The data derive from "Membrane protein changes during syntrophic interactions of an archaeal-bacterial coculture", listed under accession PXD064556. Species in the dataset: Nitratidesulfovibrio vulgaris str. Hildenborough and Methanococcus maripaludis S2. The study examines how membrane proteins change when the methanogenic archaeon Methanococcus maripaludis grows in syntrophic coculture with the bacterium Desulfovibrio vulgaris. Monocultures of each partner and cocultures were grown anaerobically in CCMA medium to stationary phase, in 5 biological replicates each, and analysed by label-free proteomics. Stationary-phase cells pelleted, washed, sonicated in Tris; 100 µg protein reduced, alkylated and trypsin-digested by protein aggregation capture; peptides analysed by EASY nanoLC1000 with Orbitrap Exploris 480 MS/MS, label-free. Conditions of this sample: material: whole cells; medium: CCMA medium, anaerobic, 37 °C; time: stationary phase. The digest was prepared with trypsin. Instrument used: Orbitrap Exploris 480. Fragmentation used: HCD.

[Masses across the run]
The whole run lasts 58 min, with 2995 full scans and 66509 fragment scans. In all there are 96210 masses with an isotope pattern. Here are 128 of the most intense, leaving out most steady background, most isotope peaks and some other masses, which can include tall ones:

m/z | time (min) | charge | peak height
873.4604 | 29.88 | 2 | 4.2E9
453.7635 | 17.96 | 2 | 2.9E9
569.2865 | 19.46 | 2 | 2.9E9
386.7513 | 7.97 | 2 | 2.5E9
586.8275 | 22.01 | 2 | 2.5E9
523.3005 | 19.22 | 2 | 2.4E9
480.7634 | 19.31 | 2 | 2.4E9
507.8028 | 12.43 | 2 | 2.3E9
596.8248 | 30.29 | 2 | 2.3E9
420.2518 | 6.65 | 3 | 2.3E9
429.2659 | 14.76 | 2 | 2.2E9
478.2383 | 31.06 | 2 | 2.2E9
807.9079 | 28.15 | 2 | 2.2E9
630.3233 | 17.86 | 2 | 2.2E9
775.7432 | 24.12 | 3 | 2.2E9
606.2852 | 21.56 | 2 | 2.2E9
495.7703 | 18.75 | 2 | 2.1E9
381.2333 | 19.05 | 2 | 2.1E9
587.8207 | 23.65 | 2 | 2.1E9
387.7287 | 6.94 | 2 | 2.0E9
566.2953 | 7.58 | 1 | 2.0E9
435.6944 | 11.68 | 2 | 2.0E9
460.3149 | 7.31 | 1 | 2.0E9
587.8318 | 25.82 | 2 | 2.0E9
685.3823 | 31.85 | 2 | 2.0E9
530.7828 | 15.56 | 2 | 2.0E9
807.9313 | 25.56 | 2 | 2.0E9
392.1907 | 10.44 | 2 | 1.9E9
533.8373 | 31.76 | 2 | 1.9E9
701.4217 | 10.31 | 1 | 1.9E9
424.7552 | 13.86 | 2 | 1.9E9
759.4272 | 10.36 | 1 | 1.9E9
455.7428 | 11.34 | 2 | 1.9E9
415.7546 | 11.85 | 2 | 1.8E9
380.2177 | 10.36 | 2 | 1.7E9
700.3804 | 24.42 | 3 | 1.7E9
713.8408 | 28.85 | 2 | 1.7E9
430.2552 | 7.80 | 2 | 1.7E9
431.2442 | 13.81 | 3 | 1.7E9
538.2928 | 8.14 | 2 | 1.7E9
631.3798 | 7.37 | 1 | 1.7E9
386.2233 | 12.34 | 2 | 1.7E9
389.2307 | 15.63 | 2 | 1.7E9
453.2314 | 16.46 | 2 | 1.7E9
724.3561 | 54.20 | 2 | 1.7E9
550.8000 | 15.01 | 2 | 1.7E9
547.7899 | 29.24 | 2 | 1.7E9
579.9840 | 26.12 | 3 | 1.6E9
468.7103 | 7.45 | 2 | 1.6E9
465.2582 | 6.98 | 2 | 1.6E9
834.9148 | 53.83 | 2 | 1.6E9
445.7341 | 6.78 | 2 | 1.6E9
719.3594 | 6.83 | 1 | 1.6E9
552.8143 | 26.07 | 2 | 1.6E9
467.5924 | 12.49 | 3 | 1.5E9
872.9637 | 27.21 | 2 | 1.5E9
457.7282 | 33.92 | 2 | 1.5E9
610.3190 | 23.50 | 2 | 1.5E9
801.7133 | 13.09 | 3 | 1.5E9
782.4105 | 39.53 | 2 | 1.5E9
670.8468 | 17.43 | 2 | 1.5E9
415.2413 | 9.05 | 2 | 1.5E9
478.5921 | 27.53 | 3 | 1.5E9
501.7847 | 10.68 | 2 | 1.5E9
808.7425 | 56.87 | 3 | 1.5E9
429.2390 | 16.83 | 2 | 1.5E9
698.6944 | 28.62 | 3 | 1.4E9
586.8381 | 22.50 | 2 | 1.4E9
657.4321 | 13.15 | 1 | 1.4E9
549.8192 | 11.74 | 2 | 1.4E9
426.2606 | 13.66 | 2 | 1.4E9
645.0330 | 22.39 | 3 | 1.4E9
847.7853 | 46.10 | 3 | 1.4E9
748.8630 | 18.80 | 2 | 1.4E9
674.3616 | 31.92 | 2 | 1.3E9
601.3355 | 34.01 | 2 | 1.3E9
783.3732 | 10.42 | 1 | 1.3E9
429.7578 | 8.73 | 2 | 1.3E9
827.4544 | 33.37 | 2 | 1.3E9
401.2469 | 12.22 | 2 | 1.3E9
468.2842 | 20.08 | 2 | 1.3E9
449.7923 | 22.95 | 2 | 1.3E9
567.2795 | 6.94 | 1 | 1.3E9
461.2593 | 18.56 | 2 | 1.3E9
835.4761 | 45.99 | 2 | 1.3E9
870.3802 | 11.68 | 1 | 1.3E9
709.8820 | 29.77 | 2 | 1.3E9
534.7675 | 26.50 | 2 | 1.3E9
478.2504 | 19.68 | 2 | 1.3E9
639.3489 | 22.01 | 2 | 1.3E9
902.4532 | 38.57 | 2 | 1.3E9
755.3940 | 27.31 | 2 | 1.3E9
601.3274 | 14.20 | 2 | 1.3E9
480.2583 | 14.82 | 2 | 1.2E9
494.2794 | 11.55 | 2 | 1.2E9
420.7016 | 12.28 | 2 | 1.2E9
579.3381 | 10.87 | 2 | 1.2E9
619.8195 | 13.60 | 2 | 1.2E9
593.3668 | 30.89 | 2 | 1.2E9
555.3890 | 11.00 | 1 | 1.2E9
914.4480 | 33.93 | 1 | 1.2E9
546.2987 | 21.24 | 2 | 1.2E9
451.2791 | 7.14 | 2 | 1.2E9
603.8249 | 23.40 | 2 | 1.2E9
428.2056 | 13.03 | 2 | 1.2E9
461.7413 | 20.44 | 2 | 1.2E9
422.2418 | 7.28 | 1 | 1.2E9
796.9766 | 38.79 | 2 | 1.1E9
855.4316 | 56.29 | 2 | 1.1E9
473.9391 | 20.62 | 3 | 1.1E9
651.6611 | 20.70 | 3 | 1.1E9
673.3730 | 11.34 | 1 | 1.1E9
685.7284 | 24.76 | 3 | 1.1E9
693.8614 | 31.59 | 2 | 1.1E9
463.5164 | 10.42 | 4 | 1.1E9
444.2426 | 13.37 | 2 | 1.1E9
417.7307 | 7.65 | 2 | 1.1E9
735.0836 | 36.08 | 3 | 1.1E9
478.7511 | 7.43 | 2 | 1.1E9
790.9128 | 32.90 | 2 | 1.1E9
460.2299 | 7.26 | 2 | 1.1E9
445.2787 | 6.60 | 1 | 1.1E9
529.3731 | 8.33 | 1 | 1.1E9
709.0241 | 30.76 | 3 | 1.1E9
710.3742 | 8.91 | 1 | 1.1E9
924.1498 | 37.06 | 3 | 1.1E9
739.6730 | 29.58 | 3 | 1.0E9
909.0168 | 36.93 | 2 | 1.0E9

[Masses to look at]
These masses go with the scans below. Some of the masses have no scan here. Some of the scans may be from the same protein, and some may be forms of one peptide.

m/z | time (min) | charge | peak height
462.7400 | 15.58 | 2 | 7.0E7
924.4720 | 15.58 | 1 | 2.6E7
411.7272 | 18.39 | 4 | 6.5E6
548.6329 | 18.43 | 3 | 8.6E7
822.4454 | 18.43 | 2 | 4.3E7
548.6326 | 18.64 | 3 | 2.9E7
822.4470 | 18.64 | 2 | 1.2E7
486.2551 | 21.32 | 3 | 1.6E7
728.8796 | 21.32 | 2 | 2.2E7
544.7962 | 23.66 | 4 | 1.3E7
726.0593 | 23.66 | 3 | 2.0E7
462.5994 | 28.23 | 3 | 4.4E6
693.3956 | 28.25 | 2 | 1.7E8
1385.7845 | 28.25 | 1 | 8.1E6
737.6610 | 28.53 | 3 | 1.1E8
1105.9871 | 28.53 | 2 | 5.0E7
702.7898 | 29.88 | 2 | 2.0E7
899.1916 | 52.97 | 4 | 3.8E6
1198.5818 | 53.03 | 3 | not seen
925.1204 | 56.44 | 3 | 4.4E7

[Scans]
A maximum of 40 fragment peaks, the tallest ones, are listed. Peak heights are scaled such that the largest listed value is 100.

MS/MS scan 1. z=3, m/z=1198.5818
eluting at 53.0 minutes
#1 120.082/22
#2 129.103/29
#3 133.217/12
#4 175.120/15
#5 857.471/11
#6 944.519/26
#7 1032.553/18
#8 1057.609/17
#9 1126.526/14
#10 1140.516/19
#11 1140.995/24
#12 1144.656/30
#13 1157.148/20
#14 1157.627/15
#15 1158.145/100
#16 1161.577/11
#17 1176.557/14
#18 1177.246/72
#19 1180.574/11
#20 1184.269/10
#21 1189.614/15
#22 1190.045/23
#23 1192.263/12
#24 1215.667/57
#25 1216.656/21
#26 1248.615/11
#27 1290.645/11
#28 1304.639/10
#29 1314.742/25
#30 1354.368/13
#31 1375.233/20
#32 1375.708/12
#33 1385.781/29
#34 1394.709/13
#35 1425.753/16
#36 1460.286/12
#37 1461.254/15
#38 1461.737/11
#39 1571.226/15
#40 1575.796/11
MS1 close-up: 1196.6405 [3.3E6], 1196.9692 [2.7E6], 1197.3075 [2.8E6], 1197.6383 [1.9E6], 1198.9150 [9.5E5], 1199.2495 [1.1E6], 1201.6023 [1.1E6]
Assigned peaks: y1 175.120, y8 857.471, y9 944.519, y10 1057.609, y12 1215.667, y13 1314.742, y14 1385.781, b20^2 1190.045, precursor-CH4SO^3 1177.246, imm. F 120.082
Potential peptides:
1. VYSATERDFTNEEEDFM[Oxidation]KAVASISAIAIENAR	toss-up
From: GAF domain protein (DVU_0566, Q72EL2, Nitratidesulfovibrio vulgaris), if the peptide is right

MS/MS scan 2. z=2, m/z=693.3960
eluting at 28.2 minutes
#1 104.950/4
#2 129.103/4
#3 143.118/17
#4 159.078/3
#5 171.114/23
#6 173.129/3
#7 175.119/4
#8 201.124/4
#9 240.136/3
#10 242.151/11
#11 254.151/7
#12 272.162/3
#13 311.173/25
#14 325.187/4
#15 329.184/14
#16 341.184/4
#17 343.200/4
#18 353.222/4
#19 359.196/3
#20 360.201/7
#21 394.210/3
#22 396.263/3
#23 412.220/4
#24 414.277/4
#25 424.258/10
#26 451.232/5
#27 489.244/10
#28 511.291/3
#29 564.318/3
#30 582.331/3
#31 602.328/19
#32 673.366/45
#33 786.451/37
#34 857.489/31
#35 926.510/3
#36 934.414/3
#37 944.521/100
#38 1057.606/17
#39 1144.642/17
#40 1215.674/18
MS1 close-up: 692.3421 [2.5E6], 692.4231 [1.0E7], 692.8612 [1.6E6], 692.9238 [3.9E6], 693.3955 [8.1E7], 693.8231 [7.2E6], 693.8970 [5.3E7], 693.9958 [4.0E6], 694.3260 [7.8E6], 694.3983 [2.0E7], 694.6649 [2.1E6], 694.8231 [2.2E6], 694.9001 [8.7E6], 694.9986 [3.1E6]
Assigned peaks: y1 175.119, y3 360.201, y4 489.244, y5 602.328, y6 673.366, y7 786.451, y8 857.489, y9 944.521, y10 1057.606, y11 1144.642, y12 1215.674, b2 171.114, b3 242.151, b4 329.184, y9-H2O 926.510, b4-H2O 311.173, b5-H2O 424.258, b6-H2O 511.291, b7-H2O 582.331, a2 143.118, internal AS 159.078, internal SI-CO 173.129, internal SI 201.124, internal ASI-H2O 254.151, internal ASI 272.162, internal SAIA 343.200, internal ASIS 359.196
Potential peptides:
1. AVASISAIAIENAR	near certain
From: GAF domain protein (DVU_0566, Q72EL2, Nitratidesulfovibrio vulgaris)

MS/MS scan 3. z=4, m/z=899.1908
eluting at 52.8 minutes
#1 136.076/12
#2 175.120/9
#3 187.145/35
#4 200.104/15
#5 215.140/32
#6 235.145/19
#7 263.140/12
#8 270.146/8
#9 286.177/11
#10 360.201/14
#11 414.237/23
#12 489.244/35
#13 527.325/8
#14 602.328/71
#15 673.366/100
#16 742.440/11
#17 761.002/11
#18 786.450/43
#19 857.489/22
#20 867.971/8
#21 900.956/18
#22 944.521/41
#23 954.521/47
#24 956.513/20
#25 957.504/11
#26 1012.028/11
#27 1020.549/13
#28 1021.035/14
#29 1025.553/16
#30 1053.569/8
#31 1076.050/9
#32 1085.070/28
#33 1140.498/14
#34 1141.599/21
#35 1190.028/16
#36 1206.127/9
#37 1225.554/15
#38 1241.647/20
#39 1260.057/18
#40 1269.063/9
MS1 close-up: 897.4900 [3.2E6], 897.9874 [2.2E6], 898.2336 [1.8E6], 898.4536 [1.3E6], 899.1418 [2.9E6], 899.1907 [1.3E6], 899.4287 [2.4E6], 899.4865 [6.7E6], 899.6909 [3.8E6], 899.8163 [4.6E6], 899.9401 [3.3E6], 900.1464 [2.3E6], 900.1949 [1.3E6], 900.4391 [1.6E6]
Against scan 2, the neutral mass is about 2207.96 Da heavier. The peaks in common include that scan's y1, y3, y4, y5, y6, y7, y8 and y9.
Assigned peaks: y1 175.120, y3 360.201, y4 489.244, y5 602.328, y6 673.366, y7 786.450, y8 857.489, y9 944.521, b2 263.140, b19^2 1140.498, b20^2 1190.028, b21^2 1225.554, b22^2 1269.063, b22-H2O^2 1260.057, a2 235.145, imm. Y 136.076
Potential peptides:
1. VYSATERDFTNEEEDFM[Oxidation]KAVASISAIAIENAR	very likely
From: GAF domain protein (DVU_0566, Q72EL2, Nitratidesulfovibrio vulgaris)
Likely co-fragmented peptide: TLAQIEQLGLDIDM[Oxidation]LAPDHGLIFR [z=3] - b2 215.140, b3 286.177, b4 414.237, b5 527.325, y6 742.440, y8 954.521, y9 1025.553

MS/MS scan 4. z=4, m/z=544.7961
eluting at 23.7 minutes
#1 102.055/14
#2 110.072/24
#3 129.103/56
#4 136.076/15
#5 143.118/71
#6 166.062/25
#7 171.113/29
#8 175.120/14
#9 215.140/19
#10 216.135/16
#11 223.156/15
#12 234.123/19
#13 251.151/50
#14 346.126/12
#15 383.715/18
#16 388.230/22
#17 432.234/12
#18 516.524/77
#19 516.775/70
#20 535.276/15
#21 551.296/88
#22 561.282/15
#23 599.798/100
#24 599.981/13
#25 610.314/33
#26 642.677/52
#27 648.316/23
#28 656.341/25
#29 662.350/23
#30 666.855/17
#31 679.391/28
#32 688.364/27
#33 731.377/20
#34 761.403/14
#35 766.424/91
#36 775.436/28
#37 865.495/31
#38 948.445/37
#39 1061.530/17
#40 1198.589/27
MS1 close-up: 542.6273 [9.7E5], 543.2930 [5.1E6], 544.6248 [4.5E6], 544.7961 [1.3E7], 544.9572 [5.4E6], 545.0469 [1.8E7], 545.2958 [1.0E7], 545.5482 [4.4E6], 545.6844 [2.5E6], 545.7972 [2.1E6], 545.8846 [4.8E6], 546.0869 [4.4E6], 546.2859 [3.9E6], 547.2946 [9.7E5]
Assigned peaks: y1 175.120, y3 388.230, y4 551.296, y5 679.391, y6 766.424, y6^2 383.715, y7 865.495, y16^3 642.677, y17^3 688.364, y17^4 516.524, b2 251.151, b9^2 535.276, b10 1198.589, b10^2 599.798, b11^2 656.341, a2 223.156, internal SK 216.135, imm. E 102.055, imm. H 110.072, imm. Y 136.076, y17^4 isotope 516.775
Potential peptides:
1. LHEALRADYEIVSKYNVR	near certain
From: GAF domain protein (DVU_0566, Q72EL2, Nitratidesulfovibrio vulgaris)

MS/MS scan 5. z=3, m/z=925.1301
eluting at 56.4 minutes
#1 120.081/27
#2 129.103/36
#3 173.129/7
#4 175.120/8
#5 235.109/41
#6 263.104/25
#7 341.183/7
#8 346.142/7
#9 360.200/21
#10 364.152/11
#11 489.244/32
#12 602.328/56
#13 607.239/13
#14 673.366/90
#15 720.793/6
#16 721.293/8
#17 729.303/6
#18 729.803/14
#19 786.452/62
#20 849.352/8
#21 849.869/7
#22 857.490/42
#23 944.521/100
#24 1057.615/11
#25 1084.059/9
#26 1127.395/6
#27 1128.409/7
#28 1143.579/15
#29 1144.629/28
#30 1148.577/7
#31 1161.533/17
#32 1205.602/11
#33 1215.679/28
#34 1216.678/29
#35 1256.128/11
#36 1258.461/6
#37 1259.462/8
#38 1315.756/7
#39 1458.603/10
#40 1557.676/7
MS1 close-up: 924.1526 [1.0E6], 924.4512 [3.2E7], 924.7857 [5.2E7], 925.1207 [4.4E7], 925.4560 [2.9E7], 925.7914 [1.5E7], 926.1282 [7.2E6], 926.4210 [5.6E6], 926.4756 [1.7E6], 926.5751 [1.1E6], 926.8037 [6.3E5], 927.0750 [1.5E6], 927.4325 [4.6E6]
Assigned peaks: y1 175.120, y3 360.200, y4 489.244, y5 602.328, y6 673.366, y7 786.452, y8 857.490, y9 944.521, y10 1057.615, y11 1144.629, y12 1215.679, b2 263.104, b3 364.152, b5 607.239, b10 1258.461, b12^2 729.303, b3-H2O 346.142, b12-NH3^2 720.793, b15-NH3^2 849.352, a2 235.109, imm. F 120.081, b12-NH3^2 isotope 721.293, b12^2 isotope 729.803, y12 isotope 1216.678, b10 isotope 1259.462
Potential peptides:
1. DFTNEEEDFMKAVASISAIAIENAR as its M+2 isotope	very likely
From: GAF domain protein (DVU_0566, Q72EL2, Nitratidesulfovibrio vulgaris)

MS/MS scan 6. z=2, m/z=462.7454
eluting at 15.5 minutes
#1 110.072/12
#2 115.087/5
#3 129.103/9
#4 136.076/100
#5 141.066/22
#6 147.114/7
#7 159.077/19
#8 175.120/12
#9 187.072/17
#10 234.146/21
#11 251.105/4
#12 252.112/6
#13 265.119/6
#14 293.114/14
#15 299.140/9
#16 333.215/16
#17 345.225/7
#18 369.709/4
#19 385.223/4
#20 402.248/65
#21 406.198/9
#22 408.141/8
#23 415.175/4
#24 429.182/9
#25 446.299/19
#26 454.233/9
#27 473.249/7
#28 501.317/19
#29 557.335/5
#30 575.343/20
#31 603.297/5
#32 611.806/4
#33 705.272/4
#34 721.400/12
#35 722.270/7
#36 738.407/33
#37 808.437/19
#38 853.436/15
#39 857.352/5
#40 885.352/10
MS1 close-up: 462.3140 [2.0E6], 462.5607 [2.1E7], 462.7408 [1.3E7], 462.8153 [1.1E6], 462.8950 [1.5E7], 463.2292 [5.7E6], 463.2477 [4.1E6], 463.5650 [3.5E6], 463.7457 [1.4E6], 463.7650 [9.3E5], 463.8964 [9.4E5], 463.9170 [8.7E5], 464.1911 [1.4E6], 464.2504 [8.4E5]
Assigned peaks: y1 147.114, y2 234.146, y3 333.215, y4 446.299, y5 575.343, y6 738.407, y6^2 369.709, y7 853.436, b2 187.072, y1-H2O 129.103, y5-H2O 557.335, a2 159.077, internal YE-CO 265.119, internal YE 293.114, internal YEI 406.198, internal DYE 408.141, imm. Y 136.076
Potential peptides:
1. ADYEIVSK	very likely
From: GAF domain protein (DVU_0566, Q72EL2, Nitratidesulfovibrio vulgaris)
Likely co-fragmented peptide: YYNHSGYVGGLR [z=3] - y1 175.120, y3 345.225, y4 402.248, y5 501.317, y7 721.400, y8 808.437, b7 885.352

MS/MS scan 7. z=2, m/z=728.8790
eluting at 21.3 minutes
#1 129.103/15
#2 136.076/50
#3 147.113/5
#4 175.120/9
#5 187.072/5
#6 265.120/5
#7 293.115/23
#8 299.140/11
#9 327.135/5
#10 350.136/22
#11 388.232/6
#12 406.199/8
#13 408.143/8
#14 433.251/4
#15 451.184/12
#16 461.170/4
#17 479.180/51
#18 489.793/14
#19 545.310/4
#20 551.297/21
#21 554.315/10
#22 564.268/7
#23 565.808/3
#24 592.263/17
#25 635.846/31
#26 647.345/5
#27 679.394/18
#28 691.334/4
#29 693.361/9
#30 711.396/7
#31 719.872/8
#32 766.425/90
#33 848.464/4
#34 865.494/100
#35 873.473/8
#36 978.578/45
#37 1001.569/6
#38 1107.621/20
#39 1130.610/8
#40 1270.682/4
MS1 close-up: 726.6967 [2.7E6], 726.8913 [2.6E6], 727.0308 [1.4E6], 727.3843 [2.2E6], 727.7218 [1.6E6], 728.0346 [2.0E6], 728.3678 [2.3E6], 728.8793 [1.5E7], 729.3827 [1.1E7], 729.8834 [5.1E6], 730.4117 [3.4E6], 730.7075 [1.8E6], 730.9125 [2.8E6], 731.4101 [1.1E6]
Compared with scan 6, this peptide measures about 532.27 Da heavier. Shared peaks include that scan's b2. Moved by the same mass: that scan's y1 to 679.394 (y5 here), y2 to 766.425 (y6 here), y3 to 865.494 (y7 here), y4 to 978.578 (y8 here), y5 to 1107.621 (y9 here).
Assigned peaks: y1 175.120, y3 388.232, y4 551.297, y5 679.394, y6 766.425, y7 865.494, y7^2 433.251, y8 978.578, y8^2 489.793, y9 1107.621, y9^2 554.315, y10 1270.682, y10^2 635.846, y11^2 693.361, b2 187.072, b3 350.136, b4 479.180, b5 592.263, b6 691.334, y7-NH3 848.464, y9-H2O^2 545.310, b4-H2O 461.170, a4 451.184, a5 564.268, precursor-H2O^2 719.872, internal YE-CO 265.120, internal YE 293.115, internal YEI 406.199, internal DYE 408.143, imm. Y 136.076
Potential peptides:
1. ADYEIVSKYNVR	near certain
From: GAF domain protein (DVU_0566, Q72EL2, Nitratidesulfovibrio vulgaris)

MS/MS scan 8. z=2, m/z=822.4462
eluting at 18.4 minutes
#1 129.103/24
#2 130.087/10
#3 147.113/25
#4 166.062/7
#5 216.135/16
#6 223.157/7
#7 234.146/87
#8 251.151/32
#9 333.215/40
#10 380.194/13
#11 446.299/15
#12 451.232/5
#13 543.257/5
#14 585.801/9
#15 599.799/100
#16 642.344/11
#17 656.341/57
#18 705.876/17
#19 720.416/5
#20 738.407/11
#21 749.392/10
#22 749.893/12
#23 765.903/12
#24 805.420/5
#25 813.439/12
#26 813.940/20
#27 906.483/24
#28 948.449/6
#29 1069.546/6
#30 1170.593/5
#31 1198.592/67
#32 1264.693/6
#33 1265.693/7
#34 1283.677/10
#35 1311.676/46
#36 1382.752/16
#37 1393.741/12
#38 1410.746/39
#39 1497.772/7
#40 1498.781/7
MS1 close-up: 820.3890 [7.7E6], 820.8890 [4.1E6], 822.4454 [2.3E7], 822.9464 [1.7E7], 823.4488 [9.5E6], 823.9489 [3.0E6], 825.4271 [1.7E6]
Compared with scan 4, the neutral mass is about 532.28 Da lighter. Recurring here: that scan's b2, b10, b10^2 and b11^2. Shifted by that mass: that scan's y5 to 147.113 (y1 here), y6 to 234.146 (y2 here), y7 to 333.215 (y3 here).
Assigned peaks: y1 147.113, y2 234.146, y3 333.215, y4 446.299, y6 738.407, y11 1264.693, y12 1393.741, y13^2 765.903, b2 251.151, b3 380.194, b4 451.232, b6 720.416, b8 906.483, b9 1069.546, b10 1198.592, b10^2 599.799, b11 1311.676, b11^2 656.341, b12 1410.746, b12^2 705.876, b13 1497.772, b13^2 749.392, y1-H2O 129.103, y1-NH3 130.087, y2-H2O 216.135, a2 223.157, a10 1170.593, a11 1283.677, a12 1382.752, precursor-H2O^2 813.439, precursor-NH3^2 813.940, b13^2 isotope 749.893, y11 isotope 1265.693, b13 isotope 1498.781
Potential peptides:
1. LHEALRADYEIVSK	near certain
From: GAF domain protein (DVU_0566, Q72EL2, Nitratidesulfovibrio vulgaris)

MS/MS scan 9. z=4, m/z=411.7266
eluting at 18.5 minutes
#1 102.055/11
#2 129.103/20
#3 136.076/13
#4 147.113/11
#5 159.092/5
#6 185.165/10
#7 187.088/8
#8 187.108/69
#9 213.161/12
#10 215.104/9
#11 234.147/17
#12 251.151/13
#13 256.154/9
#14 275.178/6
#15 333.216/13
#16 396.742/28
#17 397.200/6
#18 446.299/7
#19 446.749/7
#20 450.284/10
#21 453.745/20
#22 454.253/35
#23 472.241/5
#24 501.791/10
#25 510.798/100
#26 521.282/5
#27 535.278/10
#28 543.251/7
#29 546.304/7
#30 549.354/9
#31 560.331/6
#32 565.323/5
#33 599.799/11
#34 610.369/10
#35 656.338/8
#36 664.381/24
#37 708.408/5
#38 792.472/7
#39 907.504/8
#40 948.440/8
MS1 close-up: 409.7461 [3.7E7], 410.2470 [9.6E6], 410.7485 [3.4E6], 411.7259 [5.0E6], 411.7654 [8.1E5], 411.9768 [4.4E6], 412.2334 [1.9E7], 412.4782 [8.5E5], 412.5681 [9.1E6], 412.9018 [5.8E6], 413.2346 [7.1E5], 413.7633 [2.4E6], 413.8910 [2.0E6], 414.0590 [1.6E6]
The same neutral mass as scan 8, at another charge and at about the same time. The peaks in common include that scan's b2, b10^2, b11^2, y1, y2, y3 and y4.
Assigned peaks: y1 147.113, y2 234.147, y3 333.216, y4 446.299, b2 251.151, b8^2 453.745, b9^2 535.278, b10^2 599.799, b11^2 656.338, y1-H2O 129.103, b5-H2O 546.304, imm. E 102.055, imm. Y 136.076
Potential peptides:
1. LHEALRADYEIVSK	near certain
From: GAF domain protein (DVU_0566, Q72EL2, Nitratidesulfovibrio vulgaris)
Likely co-fragmented peptide: DVLDKDVFRK [z=3] - b2 215.104, y3 450.284, y4 549.354, y5 664.381, y6 792.472, y7 907.504

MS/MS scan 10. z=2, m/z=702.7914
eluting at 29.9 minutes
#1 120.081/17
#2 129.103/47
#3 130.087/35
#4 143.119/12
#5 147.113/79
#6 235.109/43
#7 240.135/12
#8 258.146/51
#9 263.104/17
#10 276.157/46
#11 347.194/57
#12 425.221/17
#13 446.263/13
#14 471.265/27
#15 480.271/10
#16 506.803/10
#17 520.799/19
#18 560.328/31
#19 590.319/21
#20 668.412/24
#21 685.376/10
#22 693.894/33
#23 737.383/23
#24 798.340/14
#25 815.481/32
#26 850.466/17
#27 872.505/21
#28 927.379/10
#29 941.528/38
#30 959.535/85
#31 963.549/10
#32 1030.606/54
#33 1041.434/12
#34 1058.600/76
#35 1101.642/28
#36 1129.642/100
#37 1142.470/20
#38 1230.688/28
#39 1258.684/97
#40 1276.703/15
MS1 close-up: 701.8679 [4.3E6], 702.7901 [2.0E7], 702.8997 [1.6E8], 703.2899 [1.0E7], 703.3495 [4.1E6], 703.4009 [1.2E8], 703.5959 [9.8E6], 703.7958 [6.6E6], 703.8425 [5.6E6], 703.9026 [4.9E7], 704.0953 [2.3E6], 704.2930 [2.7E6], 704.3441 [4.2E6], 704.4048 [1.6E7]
Assigned peaks: y1 147.113, y3 425.221, y6 798.340, y7 927.379, y8 1041.434, y9 1142.470, b2 263.104, y1-H2O 129.103, y1-NH3 130.087, a2 235.109, imm. F 120.081
Potential peptides:
1. DFTNEEEDFMK	near certain
From: GAF domain protein (DVU_0566, Q72EL2, Nitratidesulfovibrio vulgaris)
Likely co-fragmented peptide: GIDRILFGSVAEK [z=2] - y2 276.157, y3 347.194, y4 446.263, y6 590.319, b6 668.412, y7 737.383, b7 815.481, y8 850.466, b8 872.505, b9 959.535, y9 963.549, b10 1058.600, b11 1129.642, b12 1258.684

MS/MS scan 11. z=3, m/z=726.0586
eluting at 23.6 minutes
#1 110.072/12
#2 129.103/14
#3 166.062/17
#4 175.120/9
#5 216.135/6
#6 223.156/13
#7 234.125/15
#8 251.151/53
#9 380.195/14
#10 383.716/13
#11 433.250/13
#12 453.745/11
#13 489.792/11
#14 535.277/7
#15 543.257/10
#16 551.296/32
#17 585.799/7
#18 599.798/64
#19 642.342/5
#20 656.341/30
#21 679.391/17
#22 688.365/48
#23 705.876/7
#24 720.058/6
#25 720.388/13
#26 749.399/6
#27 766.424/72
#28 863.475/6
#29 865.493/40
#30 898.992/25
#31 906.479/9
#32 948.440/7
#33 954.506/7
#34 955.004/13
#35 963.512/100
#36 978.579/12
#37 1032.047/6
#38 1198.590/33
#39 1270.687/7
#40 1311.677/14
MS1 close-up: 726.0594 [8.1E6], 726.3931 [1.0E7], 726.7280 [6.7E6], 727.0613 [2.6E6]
Same neutral mass as scan 4, at another charge and at about the same time. Shared peaks include scan 4's b11^2, y1, y4, y5, y6, y6^2, y7 and y17^3.
Assigned peaks: y1 175.120, y4 551.296, y5 679.391, y6 766.424, y6^2 383.716, y7 865.493, y7^2 433.250, y8 978.579, y8^2 489.792, y10 1270.687, y14^2 863.475, y15^2 898.992, y16^2 963.512, y17^2 1032.047, y17^3 688.365, b2 251.151, b3 380.195, b8 906.479, b8^2 453.745, b9^2 535.277, b10 1198.590, b10^2 599.798, b11 1311.677, b11^2 656.341, b12^2 705.876, y16-H2O^2 954.506, y16-NH3^2 955.004, a2 223.156, precursor-H2O^3 720.058, precursor-NH3^3 720.388, internal SK 216.135, imm. H 110.072
Potential peptides:
1. LHEALRADYEIVSKYNVR	near certain
From: GAF domain protein (DVU_0566, Q72EL2, Nitratidesulfovibrio vulgaris)

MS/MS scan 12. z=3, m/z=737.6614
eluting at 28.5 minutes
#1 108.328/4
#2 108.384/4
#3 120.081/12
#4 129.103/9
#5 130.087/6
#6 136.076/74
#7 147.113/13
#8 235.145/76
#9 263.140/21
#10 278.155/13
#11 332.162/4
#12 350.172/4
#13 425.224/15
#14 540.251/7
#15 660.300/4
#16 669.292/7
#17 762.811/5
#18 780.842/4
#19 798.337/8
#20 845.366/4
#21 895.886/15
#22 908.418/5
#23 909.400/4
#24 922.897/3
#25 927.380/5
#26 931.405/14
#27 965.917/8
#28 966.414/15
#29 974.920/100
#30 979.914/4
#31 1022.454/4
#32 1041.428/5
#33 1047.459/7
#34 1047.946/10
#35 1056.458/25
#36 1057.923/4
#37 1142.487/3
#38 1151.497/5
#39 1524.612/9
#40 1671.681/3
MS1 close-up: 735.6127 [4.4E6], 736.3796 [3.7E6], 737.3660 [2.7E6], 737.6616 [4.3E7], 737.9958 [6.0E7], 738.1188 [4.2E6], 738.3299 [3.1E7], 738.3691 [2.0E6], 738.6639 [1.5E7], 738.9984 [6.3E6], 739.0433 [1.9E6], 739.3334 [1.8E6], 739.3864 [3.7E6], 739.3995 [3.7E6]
Against scan 10, this peptide measures about 806.39 Da heavier. Recurring here: that scan's y1, y3, y6, y7 and y8.
Assigned peaks: y1 147.113, y2 278.155, y3 425.224, y4 540.251, y5 669.292, y6 798.337, y7 927.380, y8 1041.428, y12^2 780.842, y13^2 845.366, y14^2 895.886, y15^2 931.405, y16^2 974.920, y17^2 1056.458, b2 263.140, b3 350.172, y1-H2O 129.103, y1-NH3 130.087, y15-NH3^2 922.897, y16-H2O^2 965.917, y16-NH3^2 966.414, y17-NH3^2 1047.946, b3-H2O 332.162, a2 235.145, imm. F 120.081, imm. Y 136.076
Potential peptides:
1. VYSATERDFTNEEEDFMK	near certain
From: GAF domain protein (DVU_0566, Q72EL2, Nitratidesulfovibrio vulgaris)

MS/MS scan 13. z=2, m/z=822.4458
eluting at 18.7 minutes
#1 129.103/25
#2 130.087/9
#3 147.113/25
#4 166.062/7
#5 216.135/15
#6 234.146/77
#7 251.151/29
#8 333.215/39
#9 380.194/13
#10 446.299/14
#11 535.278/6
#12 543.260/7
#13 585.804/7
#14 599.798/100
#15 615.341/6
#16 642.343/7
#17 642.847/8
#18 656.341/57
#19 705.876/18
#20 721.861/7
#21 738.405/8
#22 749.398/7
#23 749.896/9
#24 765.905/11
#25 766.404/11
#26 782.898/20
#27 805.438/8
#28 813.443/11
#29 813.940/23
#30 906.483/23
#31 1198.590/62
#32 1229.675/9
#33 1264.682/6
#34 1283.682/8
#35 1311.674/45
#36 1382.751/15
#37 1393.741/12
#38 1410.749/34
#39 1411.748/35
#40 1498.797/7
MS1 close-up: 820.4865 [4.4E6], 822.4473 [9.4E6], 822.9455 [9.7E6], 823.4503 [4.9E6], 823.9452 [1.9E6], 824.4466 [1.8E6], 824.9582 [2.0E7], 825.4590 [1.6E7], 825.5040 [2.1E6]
The same neutral mass as scan 9, at another charge and at about the same time. Recurring here: scan 9's b2, b9^2, b10^2, b11^2, y1, y2, y3 and y4.
Assigned peaks: y1 147.113, y2 234.146, y3 333.215, y4 446.299, y6 738.405, y12 1393.741, y13^2 765.905, b2 251.151, b3 380.194, b8 906.483, b9^2 535.278, b10 1198.590, b10^2 599.798, b11 1311.674, b11^2 656.341, b12 1410.749, b12^2 705.876, b13^2 749.398, y1-H2O 129.103, y1-NH3 130.087, y2-H2O 216.135, a11 1283.682, a12 1382.751, precursor-H2O^2 813.443, b13^2 isotope 749.896, y13^2 isotope 766.404, b12 isotope 1411.748
Potential peptides:
1. LHEALRADYEIVSK	near certain
From: GAF domain protein (DVU_0566, Q72EL2, Nitratidesulfovibrio vulgaris)

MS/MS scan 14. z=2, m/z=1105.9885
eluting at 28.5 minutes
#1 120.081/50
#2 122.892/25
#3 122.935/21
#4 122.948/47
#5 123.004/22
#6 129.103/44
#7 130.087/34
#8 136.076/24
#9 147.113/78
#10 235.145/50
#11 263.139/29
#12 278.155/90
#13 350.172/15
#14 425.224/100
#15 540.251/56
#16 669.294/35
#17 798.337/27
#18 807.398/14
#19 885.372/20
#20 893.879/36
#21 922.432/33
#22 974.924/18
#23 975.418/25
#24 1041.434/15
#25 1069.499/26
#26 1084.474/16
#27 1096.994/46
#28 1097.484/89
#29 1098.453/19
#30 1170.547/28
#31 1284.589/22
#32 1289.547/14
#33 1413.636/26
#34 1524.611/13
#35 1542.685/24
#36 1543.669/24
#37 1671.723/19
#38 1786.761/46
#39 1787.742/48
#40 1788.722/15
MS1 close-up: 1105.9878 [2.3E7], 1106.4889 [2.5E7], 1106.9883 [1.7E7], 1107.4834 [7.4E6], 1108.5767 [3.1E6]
Same neutral mass as scan 12, at another charge and at about the same time. Shared peaks include scan 12's b3, y1, y2, y3, y4, y5, y6 and y16^2.
Assigned peaks: y1 147.113, y2 278.155, y3 425.224, y4 540.251, y5 669.294, y6 798.337, y10 1289.547, y16^2 974.924, b2 263.139, b3 350.172, b7 807.398, b8 922.432, b9 1069.499, b10 1170.547, b11 1284.589, b12 1413.636, b13 1542.685, b14 1671.723, b15 1786.761, b15^2 893.879, y1-H2O 129.103, y1-NH3 130.087, b15-NH3^2 885.372, a2 235.145, imm. F 120.081, imm. Y 136.076, y16^2 isotope 975.418
Potential peptides:
1. VYSATERDFTNEEEDFMK	near certain
From: GAF domain protein (DVU_0566, Q72EL2, Nitratidesulfovibrio vulgaris)

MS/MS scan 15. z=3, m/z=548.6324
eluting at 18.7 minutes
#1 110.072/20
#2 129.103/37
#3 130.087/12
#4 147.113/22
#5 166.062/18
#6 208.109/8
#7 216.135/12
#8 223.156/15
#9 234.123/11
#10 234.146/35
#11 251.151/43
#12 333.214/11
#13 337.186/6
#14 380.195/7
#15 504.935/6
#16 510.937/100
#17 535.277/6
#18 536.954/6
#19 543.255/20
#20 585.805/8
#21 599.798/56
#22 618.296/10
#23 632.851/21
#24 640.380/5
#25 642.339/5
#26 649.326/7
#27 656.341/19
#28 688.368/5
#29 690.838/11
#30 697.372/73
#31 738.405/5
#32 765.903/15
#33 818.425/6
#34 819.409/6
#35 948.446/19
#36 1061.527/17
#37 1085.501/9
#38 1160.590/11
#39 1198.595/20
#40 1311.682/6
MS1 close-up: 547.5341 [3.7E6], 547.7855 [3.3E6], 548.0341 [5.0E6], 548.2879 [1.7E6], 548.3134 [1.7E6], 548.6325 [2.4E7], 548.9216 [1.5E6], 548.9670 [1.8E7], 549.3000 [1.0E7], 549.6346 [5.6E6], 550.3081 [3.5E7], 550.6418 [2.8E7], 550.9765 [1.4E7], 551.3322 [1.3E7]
Same neutral mass as scan 13, in a different charge state and at about the same time. The peaks in common include scan 13's b10^2, b11, b11^2, y1, y2, y3, y6 and y13^2.
Assigned peaks: y1 147.113, y2 234.146, y3 333.214, y6 738.405, y11^2 632.851, y12^2 697.372, y13^2 765.903, y13^3 510.937, b2 251.151, b3 380.195, b9^2 535.277, b10 1198.595, b10^2 599.798, b11 1311.682, b11^2 656.341, y1-H2O 129.103, y1-NH3 130.087, y2-H2O 216.135, y12-H2O^2 688.368, a2 223.156, imm. H 110.072
Potential peptides:
1. LHEALRADYEIVSK	near certain
From: GAF domain protein (DVU_0566, Q72EL2, Nitratidesulfovibrio vulgaris)

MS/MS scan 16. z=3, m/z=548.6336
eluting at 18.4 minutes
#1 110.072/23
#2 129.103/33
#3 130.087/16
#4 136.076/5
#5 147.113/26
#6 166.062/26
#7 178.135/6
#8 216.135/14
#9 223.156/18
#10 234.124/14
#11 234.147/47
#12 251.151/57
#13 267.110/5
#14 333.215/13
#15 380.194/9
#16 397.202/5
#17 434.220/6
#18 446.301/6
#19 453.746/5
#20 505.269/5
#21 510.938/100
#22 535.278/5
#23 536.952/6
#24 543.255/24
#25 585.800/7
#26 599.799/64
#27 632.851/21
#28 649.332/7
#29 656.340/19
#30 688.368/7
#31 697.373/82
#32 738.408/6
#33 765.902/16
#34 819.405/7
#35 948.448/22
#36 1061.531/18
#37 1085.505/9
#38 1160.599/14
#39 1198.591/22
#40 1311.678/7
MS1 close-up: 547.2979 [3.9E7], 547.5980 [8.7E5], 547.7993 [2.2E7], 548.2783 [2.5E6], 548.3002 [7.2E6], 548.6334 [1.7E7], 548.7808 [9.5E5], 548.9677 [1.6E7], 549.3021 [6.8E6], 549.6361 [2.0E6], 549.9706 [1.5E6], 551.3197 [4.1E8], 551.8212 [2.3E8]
Same neutral mass as scan 8, at another charge and at about the same time. Recurring here: scan 8's b11, b11^2, y1, y2, y3, y4, y6 and y13^2.
Assigned peaks: y1 147.113, y2 234.147, y3 333.215, y4 446.301, y6 738.408, y11^2 632.851, y12^2 697.373, y13^2 765.902, y13^3 510.938, b2 251.151, b3 380.194, b8^2 453.746, b9^2 535.278, b10 1198.591, b10^2 599.799, b11 1311.678, b11^2 656.340, y1-H2O 129.103, y1-NH3 130.087, y2-H2O 216.135, y12-H2O^2 688.368, a2 223.156, internal HE 267.110, internal YEIV 505.269, imm. H 110.072, imm. Y 136.076
Potential peptides:
1. LHEALRADYEIVSK	near certain
From: GAF domain protein (DVU_0566, Q72EL2, Nitratidesulfovibrio vulgaris)

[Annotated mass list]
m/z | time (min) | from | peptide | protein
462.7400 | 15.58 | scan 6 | ADYEIVSK | GAF domain protein (Q72EL2)
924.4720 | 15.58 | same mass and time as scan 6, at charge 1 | ADYEIVSK | GAF domain protein (Q72EL2)
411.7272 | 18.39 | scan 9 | LHEALRADYEIVSK | GAF domain protein (Q72EL2)
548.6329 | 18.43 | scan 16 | LHEALRADYEIVSK | GAF domain protein (Q72EL2)
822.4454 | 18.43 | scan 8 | LHEALRADYEIVSK | GAF domain protein (Q72EL2)
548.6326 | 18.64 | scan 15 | LHEALRADYEIVSK | GAF domain protein (Q72EL2)
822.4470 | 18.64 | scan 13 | LHEALRADYEIVSK | GAF domain protein (Q72EL2)
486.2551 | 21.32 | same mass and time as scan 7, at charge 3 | ADYEIVSKYNVR | GAF domain protein (Q72EL2)
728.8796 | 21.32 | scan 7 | ADYEIVSKYNVR | GAF domain protein (Q72EL2)
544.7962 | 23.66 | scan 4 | LHEALRADYEIVSKYNVR | GAF domain protein (Q72EL2)
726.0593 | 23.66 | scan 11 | LHEALRADYEIVSKYNVR | GAF domain protein (Q72EL2)
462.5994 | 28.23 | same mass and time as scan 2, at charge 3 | AVASISAIAIENAR | GAF domain protein (Q72EL2)
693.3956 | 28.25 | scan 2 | AVASISAIAIENAR | GAF domain protein (Q72EL2)
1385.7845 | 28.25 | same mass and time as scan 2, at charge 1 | AVASISAIAIENAR | GAF domain protein (Q72EL2)
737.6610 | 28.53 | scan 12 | VYSATERDFTNEEEDFMK | GAF domain protein (Q72EL2)
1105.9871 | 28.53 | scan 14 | VYSATERDFTNEEEDFMK | GAF domain protein (Q72EL2)
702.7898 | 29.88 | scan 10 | DFTNEEEDFMK | GAF domain protein (Q72EL2)
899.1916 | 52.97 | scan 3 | VYSATERDFTNEEEDFM[Oxidation]KAVASISAIAIENAR | GAF domain protein (Q72EL2)
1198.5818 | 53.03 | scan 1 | VYSATERDFTNEEEDFM[Oxidation]KAVASISAIAIENAR (uncertain) | GAF domain protein (Q72EL2), if the peptide is right
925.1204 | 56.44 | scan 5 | DFTNEEEDFMKAVASISAIAIENAR as its M+2 isotope | GAF domain protein (Q72EL2)

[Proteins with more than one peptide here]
- Scans 2, 3, 4, 5, 6, 7, 8, 9, 10, 11, 12, 13, 14, 15 and 16: 9 peptides of GAF domain protein (DVU_0566, Q72EL2, Nitratidesulfovibrio vulgaris). These scans cover residues 132-181 of its 185 residues. Scan 1 may belong here too.